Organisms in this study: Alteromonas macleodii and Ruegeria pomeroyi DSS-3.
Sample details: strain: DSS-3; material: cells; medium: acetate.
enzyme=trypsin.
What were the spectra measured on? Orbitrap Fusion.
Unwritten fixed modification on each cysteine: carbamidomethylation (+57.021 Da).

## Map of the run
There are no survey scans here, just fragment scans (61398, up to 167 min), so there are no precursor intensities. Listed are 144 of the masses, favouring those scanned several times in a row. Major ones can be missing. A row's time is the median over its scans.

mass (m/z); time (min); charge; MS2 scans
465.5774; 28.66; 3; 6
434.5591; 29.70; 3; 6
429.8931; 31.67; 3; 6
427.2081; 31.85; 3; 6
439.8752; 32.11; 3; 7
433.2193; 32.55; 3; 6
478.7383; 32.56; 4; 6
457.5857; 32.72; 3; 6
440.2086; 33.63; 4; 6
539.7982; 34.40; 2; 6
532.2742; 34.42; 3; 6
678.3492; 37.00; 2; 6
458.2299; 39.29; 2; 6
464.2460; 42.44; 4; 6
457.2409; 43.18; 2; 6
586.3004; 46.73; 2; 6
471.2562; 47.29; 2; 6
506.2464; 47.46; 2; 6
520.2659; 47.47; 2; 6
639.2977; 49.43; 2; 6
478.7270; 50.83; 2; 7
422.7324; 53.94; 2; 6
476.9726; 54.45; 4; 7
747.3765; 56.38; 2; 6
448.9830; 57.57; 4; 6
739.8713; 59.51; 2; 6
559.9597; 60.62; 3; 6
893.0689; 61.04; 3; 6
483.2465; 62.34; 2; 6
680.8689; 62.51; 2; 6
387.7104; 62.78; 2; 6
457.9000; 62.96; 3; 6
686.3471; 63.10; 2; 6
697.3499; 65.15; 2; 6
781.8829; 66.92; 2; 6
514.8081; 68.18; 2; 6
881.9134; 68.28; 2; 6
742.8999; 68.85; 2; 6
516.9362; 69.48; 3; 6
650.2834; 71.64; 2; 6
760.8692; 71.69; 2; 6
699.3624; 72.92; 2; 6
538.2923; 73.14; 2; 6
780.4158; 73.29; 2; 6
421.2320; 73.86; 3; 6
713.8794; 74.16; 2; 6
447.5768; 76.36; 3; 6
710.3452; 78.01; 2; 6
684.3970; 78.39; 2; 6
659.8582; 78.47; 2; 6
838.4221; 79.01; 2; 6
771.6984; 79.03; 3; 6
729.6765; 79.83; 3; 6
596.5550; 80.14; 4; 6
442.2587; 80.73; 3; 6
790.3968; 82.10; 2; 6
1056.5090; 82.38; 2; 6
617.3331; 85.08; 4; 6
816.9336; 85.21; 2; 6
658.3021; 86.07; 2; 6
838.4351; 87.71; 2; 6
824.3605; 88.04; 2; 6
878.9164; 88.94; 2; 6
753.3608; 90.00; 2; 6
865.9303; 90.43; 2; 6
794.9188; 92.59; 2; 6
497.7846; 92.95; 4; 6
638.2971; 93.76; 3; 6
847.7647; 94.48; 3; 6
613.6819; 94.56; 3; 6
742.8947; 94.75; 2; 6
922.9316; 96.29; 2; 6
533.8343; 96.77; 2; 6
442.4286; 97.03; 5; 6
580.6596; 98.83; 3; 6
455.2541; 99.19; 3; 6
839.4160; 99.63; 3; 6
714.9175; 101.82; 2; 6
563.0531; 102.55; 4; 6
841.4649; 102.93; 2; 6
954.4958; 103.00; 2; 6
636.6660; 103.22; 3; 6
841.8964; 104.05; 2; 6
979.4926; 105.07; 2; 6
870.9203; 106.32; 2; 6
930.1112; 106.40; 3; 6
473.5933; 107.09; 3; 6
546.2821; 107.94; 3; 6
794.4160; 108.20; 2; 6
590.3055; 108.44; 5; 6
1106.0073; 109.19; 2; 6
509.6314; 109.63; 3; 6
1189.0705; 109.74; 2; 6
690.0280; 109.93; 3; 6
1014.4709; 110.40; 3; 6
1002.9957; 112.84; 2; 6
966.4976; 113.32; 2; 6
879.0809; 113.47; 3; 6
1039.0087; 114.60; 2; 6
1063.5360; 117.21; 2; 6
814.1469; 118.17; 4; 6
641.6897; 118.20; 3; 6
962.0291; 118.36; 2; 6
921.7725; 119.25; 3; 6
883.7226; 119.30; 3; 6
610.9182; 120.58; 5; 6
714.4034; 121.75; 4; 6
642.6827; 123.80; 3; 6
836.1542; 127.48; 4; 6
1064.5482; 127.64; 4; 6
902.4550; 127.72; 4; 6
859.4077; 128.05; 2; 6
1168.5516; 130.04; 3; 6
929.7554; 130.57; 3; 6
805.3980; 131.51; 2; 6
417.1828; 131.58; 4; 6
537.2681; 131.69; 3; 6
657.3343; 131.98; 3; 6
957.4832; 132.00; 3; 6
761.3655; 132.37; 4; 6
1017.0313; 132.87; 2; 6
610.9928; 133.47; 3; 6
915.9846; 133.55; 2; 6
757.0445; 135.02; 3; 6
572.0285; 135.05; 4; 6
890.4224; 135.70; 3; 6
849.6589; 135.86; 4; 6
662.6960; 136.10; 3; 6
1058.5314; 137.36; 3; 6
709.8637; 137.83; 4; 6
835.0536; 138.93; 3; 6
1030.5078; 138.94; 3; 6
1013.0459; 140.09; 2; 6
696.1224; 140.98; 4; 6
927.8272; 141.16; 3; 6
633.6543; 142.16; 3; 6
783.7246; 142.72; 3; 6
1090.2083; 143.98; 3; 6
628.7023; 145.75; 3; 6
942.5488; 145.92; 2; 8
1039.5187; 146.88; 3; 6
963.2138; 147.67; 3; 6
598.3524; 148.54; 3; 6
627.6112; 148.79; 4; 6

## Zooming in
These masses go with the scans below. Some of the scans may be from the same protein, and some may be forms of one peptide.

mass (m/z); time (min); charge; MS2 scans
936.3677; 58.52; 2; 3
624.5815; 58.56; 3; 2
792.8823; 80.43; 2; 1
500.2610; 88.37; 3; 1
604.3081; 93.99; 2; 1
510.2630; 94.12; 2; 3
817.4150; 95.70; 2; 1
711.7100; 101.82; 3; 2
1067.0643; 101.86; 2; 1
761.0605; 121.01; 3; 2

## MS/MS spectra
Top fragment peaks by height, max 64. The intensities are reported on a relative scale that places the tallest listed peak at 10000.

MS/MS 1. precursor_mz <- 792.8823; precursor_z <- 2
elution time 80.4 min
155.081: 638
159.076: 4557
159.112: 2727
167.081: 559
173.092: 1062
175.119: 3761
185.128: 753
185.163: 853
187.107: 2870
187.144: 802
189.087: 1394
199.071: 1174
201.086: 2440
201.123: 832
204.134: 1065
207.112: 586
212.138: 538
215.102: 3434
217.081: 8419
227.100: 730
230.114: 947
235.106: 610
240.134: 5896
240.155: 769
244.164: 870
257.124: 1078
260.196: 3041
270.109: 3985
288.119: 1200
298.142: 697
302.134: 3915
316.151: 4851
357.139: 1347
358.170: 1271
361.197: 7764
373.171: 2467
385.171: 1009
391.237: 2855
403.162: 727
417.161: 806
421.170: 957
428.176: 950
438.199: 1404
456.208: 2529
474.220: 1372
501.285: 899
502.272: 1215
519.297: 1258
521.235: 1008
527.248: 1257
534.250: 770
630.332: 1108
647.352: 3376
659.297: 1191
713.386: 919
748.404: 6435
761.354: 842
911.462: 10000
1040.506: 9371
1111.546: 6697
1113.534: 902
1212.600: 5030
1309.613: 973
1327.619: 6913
First choice: ASVDTAEYTQQMLK
Confidence: 0.99
Next best: none in contention
Peaks accounted for:
911.462,y7
1040.506,y8
217.081,internal DT
1327.619,y11
1111.546,y9
748.404,y6
240.134,b3-H2O
1212.600,y10
316.151,internal VDT
159.076,b2
270.109,internal DTA-H2O
302.134,internal SVD
215.102,internal VD
647.352,y5
260.196,y2
187.107,internal SV
391.237,y3
159.112,internal SV-CO
456.208,b5-H2O
373.171,b4
201.086,internal AE
189.087,internal DT-CO
474.220,b5
358.170,internal TQQ
519.297,y4
527.248,b6-H2O
502.272,y4-NH3
288.119,internal DTA
199.071,internal DT-H2O
630.332,y5-NH3
257.124,internal QQ
173.092,internal TA
521.235,internal YTQQ
1309.613,y11-H2O
230.114,internal TQ
501.285,y4-H2O
417.161,internal DTAE
298.142,internal VDT-H2O
155.081,internal TA-H2O

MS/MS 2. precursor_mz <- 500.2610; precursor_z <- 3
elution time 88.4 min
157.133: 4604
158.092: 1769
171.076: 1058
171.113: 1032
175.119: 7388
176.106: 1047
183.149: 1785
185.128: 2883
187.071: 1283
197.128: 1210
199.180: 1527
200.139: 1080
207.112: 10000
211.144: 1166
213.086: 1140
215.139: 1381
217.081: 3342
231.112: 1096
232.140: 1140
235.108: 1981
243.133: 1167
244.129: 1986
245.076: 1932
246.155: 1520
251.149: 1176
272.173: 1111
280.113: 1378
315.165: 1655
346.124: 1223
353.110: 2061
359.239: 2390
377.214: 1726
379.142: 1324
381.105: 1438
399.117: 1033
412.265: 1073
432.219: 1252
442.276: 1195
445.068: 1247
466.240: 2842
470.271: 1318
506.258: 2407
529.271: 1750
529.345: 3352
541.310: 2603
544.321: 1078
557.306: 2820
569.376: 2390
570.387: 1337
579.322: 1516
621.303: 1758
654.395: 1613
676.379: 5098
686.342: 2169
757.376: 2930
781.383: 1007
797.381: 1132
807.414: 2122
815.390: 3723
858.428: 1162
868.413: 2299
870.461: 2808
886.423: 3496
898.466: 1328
First choice: SDIALELDLPQER
Confidence: 0.65
Next best: none of these - 0.35
Peaks accounted for:
175.119,y1
757.376,y6
870.461,y7
158.092,y1-NH3
529.271,y4
432.219,y3

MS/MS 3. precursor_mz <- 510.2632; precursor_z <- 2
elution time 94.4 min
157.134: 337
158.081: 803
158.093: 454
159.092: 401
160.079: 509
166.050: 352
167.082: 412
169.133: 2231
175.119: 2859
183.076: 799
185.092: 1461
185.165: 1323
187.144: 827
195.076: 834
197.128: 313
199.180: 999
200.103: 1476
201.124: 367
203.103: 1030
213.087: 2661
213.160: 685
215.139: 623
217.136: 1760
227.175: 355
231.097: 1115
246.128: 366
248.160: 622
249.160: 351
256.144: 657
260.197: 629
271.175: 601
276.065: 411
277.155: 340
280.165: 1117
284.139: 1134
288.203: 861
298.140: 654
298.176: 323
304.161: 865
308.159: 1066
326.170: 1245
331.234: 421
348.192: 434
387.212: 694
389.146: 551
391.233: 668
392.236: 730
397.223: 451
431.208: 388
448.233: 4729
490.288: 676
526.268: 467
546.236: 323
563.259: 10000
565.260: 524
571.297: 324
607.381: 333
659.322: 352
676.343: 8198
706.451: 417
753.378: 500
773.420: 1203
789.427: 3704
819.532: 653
First choice: ETLLDCLR
Confidence: 0.99
Next best: none in contention
Peaks accounted for:
563.259,y4
676.343,y5
448.233,y3
789.427,y6
175.119,y1
213.087,b2-H2O
326.170,b3-H2O
231.097,b2
203.103,a2
199.180,internal LL-CO
288.203,y2
187.144,internal TL-CO
215.139,internal TL
271.175,y2-NH3
389.146,internal LDC
158.093,y1-NH3
276.065,internal DC
431.208,y3-NH3
227.175,internal LL
659.322,y5-NH3
546.236,y4-NH3
197.128,internal TL-H2O
Apparently also in the isolation window: AQLVLYALK, charge 2, m/z 509.82; its peaks: b2 200.103, y2 260.197, y3 331.234, y5 607.381, y6 706.451, y7 819.532

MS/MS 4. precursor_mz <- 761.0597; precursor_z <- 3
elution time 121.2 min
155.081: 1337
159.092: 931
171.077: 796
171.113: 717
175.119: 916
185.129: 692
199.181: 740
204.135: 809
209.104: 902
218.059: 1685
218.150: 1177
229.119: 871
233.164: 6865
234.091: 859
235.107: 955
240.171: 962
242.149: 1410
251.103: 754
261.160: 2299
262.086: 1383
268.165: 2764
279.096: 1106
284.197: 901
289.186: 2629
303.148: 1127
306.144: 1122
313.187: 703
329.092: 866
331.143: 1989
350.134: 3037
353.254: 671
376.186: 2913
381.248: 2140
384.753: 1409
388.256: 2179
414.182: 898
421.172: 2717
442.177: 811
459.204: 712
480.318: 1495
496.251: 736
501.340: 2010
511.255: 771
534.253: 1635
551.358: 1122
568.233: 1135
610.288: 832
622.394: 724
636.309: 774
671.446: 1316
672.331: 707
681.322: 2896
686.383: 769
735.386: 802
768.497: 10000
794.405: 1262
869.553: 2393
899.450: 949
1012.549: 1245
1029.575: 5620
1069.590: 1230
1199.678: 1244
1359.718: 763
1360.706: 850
First choice: FIDYAALQCGICTPGILVAAK
Confidence: 0.99
Next best: none in contention
Peaks accounted for:
768.497,y8
233.164,a2
1029.575,y10
350.134,internal DYA
376.186,b3
681.322,b6
268.165,internal PGI
421.172,internal DYAA
289.186,y3
869.553,y9
261.160,b2
388.256,y4
381.248,internal PGIL
501.340,y5
331.143,internal CGI
218.059,internal CG
480.318,internal PGILV
242.149,internal LQ
384.753,y8^2
262.086,internal CT
155.081,internal PG
671.446,y7
794.405,b7
1012.549,y10-NH3
1199.678,y12
218.150,y2
306.144,internal YAA
551.358,internal PGILVA
279.096,internal DY
235.107,internal YA
284.197,internal GIL
229.119,internal ID
234.091,internal CT-CO
610.288,b5
735.386,y14-H2O^2
1359.718,y13
251.103,internal DY-CO
171.113,internal GI
459.204,internal LQCG
313.187,internal ALQ
185.129,internal AL

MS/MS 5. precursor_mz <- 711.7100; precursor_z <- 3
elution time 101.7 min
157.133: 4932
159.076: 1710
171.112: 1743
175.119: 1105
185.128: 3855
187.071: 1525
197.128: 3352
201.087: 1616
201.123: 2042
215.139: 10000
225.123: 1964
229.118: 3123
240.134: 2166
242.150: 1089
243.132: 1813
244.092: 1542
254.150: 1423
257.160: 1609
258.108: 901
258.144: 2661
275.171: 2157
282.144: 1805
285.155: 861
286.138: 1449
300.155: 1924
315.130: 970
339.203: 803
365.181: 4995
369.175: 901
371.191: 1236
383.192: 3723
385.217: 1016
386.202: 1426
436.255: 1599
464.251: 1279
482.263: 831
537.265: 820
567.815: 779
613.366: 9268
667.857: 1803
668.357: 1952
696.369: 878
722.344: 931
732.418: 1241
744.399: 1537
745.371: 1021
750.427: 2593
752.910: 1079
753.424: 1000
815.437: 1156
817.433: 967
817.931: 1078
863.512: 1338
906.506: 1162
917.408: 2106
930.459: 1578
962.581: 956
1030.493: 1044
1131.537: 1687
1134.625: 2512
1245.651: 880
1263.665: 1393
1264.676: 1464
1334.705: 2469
First choice: EIGTVEGIAEGDVLHPLQQK
Confidence: 0.99
Next best: none in contention
Peaks accounted for:
215.139,a2
613.366,y5
383.192,b4-H2O
229.118,internal VE
258.144,y2-NH3
750.427,y6
1134.625,y10
1334.705,y12
275.171,y2
201.123,internal TV
225.123,b2-H2O
668.357,y12^2 M+1
300.155,b3
243.132,b2
282.144,b3-H2O
667.857,y12^2
171.112,internal IG
159.076,internal GT
201.087,internal AE
257.160,y2-H2O
744.399,y14-NH3^2
187.071,internal EG
1264.676,y11 M+1
286.138,internal VEG
386.202,y3-NH3
1263.665,y11
863.512,y7
371.191,internal EGIA
242.150,internal LQ
752.910,y14^2
817.931,y15^2 M+1
385.217,y3-H2O
817.433,y15^2
962.581,y8
258.108,internal AEG
1245.651,y11-H2O
482.263,b5-H2O
339.203,internal PLQ
567.815,y10^2
Apparently also in the isolation window: ALLDAGADCLTLGDHAFDQK, charge 3, m/z 711.01; its peaks: b2 185.128, y4 537.265, y8 917.408, y9 1030.493, y10 1131.537

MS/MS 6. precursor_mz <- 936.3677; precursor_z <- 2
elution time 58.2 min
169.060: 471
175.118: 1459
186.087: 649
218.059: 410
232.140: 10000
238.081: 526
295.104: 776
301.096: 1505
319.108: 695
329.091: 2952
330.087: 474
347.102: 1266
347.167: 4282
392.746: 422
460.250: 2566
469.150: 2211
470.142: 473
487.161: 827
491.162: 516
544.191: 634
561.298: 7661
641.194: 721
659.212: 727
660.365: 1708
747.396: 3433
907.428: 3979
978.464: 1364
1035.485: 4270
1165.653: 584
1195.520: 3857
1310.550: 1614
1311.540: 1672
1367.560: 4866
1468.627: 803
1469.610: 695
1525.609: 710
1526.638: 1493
First choice: EGCGTGDCGACSVTLDGR
Confidence: 0.99
Next best: none in contention
Peaks accounted for:
232.140,y2
561.298,y5
1367.560,y13
347.167,y3
1035.485,y10
907.428,y8
1195.520,y11
747.396,y7
329.091,b3-H2O
460.250,y4
660.365,y6
1310.550,y12
175.118,y1
978.464,y9
347.102,b3
487.161,b5-H2O
659.212,b7-H2O
319.108,a3
169.060,b2-H2O
218.059,internal GC

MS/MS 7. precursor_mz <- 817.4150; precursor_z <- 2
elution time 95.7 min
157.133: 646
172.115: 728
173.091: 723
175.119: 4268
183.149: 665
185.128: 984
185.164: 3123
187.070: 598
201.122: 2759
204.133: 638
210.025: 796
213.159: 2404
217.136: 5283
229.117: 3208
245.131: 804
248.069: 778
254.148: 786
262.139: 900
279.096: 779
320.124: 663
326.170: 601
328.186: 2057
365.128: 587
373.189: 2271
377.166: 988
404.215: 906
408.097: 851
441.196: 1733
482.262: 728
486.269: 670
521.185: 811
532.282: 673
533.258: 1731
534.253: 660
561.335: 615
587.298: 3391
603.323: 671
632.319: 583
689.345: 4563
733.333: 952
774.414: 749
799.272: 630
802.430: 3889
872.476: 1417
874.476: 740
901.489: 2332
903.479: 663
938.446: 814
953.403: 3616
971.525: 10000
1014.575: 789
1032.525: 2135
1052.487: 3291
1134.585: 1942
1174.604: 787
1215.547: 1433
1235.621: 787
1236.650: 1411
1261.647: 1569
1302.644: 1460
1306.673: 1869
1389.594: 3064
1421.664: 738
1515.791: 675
First choice: LVCSCLVLGVEAEGK
Confidence: 0.99
Next best: none in contention
Peaks accounted for:
689.345,y7
802.430,y8
185.164,a2
213.159,b2
901.489,y9
373.189,b3
533.258,y5
1261.647,y12
733.333,b6
404.215,y4
408.097,internal CSC
521.185,internal CSCL
1014.575,y10
1174.604,y11
1421.664,y13
486.269,internal CLVL
204.133,y2
632.319,y6

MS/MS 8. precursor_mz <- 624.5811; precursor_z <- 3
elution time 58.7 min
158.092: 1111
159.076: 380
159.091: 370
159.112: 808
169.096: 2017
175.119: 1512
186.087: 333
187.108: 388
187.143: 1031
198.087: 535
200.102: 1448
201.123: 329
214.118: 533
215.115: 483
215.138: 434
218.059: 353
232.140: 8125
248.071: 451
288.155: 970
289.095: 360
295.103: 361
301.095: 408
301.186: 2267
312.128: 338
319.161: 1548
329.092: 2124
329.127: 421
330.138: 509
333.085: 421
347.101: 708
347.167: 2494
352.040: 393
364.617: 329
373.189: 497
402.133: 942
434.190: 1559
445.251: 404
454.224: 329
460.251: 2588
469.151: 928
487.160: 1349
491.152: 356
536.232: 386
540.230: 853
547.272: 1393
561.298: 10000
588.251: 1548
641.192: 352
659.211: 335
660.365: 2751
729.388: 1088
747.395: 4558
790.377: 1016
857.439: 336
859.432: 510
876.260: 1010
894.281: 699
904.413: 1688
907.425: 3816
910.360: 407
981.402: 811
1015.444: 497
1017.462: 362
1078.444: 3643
Same neutral mass as scan 6, at another charge and at about the same time. The peaks in common include scan 6's y1, y2, y3, y4, y5, y6, y7 and y8.
First choice: EGCGTGDCGACSVTLDGR
Confidence: 0.99
Next best: none in contention
Peaks accounted for:
561.298,y5
232.140,y2
747.395,y7
907.425,y8
660.365,y6
460.251,y4
347.167,y3
329.092,b3-H2O
169.096,internal SV-H2O
175.119,y1
487.160,b5-H2O
158.092,y1-NH3
729.388,y7-H2O
187.143,internal TL-CO
876.260,b9-H2O
288.155,internal SVT
159.112,internal SV-CO
347.101,b3
330.138,y3-NH3
215.115,y2-NH3
248.071,internal CS
215.138,internal TL
333.085,internal GDC
187.108,internal SV
159.076,a2
289.095,internal CGA
218.059,internal GC
659.211,b7-H2O
201.123,internal VT

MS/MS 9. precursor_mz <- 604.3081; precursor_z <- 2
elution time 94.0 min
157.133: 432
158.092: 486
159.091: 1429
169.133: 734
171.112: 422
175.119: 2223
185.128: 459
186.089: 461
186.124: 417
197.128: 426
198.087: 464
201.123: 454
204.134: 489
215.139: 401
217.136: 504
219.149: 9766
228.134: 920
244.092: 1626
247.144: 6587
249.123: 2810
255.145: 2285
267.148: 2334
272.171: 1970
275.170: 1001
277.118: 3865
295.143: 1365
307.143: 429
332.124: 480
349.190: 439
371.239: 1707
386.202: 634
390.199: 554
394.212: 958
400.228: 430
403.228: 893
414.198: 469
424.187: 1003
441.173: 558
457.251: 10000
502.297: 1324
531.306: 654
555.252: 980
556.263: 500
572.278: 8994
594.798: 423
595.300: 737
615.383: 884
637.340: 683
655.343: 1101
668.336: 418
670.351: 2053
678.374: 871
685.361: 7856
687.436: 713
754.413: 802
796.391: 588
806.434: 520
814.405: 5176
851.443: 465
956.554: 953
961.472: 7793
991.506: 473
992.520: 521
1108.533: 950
First choice: not identified
A peptide near this m/z would explain some peaks: AAVQEGVVVGGGVALVQAGK, charge 3, m/z 603.68; its peaks: y2 204.134, y3 275.170, y4 403.228, y5 502.297, y6 615.383, b7 655.343, b8 754.413, y11 956.554

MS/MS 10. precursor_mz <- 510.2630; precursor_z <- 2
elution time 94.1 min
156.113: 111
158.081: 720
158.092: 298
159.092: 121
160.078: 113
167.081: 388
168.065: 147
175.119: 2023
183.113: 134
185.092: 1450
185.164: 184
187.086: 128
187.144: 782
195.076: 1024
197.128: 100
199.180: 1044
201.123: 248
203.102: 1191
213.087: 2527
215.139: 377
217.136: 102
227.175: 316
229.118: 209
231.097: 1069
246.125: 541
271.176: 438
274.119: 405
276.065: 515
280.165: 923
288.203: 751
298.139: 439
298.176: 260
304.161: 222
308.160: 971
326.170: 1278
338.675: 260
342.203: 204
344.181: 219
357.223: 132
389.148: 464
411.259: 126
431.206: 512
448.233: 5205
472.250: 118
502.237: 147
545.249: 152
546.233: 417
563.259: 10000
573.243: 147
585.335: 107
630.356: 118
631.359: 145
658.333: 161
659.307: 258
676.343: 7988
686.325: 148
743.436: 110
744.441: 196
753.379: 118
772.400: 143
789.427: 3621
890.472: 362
Same precursor as scan 3 and at about the same time. The peaks in common include scan 3's b2, y1, y2, y3, y4, y5 and y6.
First choice: ETLLDCLR
Confidence: 0.99
Next best: none in contention
Peaks accounted for:
563.259,y4
676.343,y5
448.233,y3
789.427,y6
213.087,b2-H2O
175.119,y1
326.170,b3-H2O
203.102,a2
231.097,b2
199.180,internal LL-CO
187.144,internal TL-CO
288.203,y2
276.065,internal DC
431.206,y3-NH3
389.148,internal LDC
271.176,y2-NH3
546.233,y4-NH3
215.139,internal TL
890.472,y7
227.175,internal LL
158.092,y1-NH3
338.675,y5^2
201.123,internal LD-CO
344.181,b3
229.118,internal LD
342.203,internal LLD
658.333,y5-H2O
545.249,y4-H2O
772.400,y6-NH3
197.128,internal TL-H2O

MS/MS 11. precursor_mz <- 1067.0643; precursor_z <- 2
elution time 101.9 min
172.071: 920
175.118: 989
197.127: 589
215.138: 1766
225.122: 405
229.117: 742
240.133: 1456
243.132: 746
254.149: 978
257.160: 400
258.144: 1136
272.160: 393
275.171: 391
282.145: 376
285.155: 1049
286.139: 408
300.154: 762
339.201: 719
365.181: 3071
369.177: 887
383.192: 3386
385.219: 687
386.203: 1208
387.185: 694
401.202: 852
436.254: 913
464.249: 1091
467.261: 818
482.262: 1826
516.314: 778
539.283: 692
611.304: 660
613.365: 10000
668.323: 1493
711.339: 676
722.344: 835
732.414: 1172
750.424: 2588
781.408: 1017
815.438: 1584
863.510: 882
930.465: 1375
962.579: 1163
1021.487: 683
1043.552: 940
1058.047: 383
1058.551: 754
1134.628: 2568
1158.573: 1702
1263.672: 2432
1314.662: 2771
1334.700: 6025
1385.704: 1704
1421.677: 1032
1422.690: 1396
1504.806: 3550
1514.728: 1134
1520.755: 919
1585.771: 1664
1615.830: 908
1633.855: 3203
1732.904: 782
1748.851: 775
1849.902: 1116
Same neutral mass as scan 5, in a different charge state and at about the same time. Recurring here: that scan's y2, y5, y6, y7, y8, y10, y11 and y12.
First choice: EIGTVEGIAEGDVLHPLQQK
Confidence: 0.99
Next best: none in contention
Peaks accounted for:
613.365,y5
1334.700,y12
1504.806,y14
383.192,b4-H2O
1633.855,y15
750.424,y6
1134.628,y10
1263.672,y11
482.262,b5-H2O
215.138,a2
668.323,b7-H2O
386.203,y3-NH3
962.579,y8
258.144,y2-NH3
781.408,b8-H2O
1520.755,b15
1615.830,y15-H2O
863.510,y7
401.202,b4
467.261,internal PLQQ
1732.904,y16
516.314,y4
300.154,b3
1058.551,parent-NH3^2
243.132,b2
229.117,internal VE
339.201,internal PLQ
387.185,internal GTVE
385.219,y3-H2O
611.304,b6-H2O
286.139,internal VEG
225.122,b2-H2O
257.160,y2-H2O
272.160,a3
275.171,y2
1058.047,parent-H2O^2
282.145,b3-H2O

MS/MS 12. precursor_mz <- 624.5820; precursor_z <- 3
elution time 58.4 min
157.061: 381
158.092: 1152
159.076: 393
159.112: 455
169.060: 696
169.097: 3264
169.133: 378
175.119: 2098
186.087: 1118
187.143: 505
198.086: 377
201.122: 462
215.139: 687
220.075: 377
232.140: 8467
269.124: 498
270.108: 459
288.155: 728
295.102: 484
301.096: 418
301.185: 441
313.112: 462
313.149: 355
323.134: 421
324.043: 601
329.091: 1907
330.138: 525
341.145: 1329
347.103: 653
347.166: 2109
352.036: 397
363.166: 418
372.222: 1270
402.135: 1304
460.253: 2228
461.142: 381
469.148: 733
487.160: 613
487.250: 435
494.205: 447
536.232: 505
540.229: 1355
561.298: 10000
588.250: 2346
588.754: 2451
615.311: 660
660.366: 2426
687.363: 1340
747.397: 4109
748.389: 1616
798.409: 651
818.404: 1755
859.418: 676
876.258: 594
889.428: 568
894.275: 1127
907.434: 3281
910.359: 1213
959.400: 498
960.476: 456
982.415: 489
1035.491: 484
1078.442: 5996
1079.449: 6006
Same precursor as scan 8 and at about the same time. Shared peaks include scan 8's y1, y2, y3, y4, y5, y6, y7 and y8.
First choice: EGCGTGDCGACSVTLDGR
Confidence: 0.99
Next best: none in contention
Peaks accounted for:
561.298,y5
232.140,y2
747.397,y7
907.434,y8
660.366,y6
460.253,y4
347.166,y3
175.119,y1
329.091,b3-H2O
158.092,y1-NH3
894.275,b9
288.155,internal SVT
169.060,b2-H2O
215.139,internal TL
347.103,b3
487.160,b5-H2O
876.258,b9-H2O
889.428,y8-H2O
330.138,y3-NH3
187.143,internal TL-CO
1035.491,y10
201.122,internal VT
159.076,a2
Apparently also in the isolation window: QGTAAMSLDAGPK, charge 2, m/z 623.81; its peaks: b2 186.087, y3 301.185, y4 372.222, y5 487.250, y7 687.363, y8 818.404, y10 960.476

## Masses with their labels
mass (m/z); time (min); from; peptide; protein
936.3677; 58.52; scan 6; EGCGTGDCGACSVTLDGR; Xanthine dehydrogenase family protein, small subunit (Q5LKG8)
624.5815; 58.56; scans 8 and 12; EGCGTGDCGACSVTLDGR; Xanthine dehydrogenase family protein, small subunit (Q5LKG8)
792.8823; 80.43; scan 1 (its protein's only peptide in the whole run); ASVDTAEYTQQMLK; Uncharacterized protein (A0A850LMD9) (rests on one peptide)
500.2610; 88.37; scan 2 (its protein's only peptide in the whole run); SDIALELDLPQER (uncertain); Uncharacterized protein (Q5LXD4), if the peptide is right (rests on one peptide)
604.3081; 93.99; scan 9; not assigned; -
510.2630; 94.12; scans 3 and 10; ETLLDCLR; Xanthine dehydrogenase family protein, small subunit (Q5LKG8)
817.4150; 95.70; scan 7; LVCSCLVLGVEAEGK; Xanthine dehydrogenase family protein, small subunit (Q5LKG8)
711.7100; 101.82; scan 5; EIGTVEGIAEGDVLHPLQQK; Xanthine dehydrogenase family protein, small subunit (Q5LKG8)
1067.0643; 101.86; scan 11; EIGTVEGIAEGDVLHPLQQK; Xanthine dehydrogenase family protein, small subunit (Q5LKG8)
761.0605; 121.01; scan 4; FIDYAALQCGICTPGILVAAK; Xanthine dehydrogenase family protein, small subunit (Q5LKG8)

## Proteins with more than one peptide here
- Scans 3, 4, 5, 6, 7, 8, 10, 11 and 12: 5 peptides of Xanthine dehydrogenase family protein, small subunit (SPOA0413, Q5LKG8). These scans cover residues 23-30 and 40-113 of its 159 residues.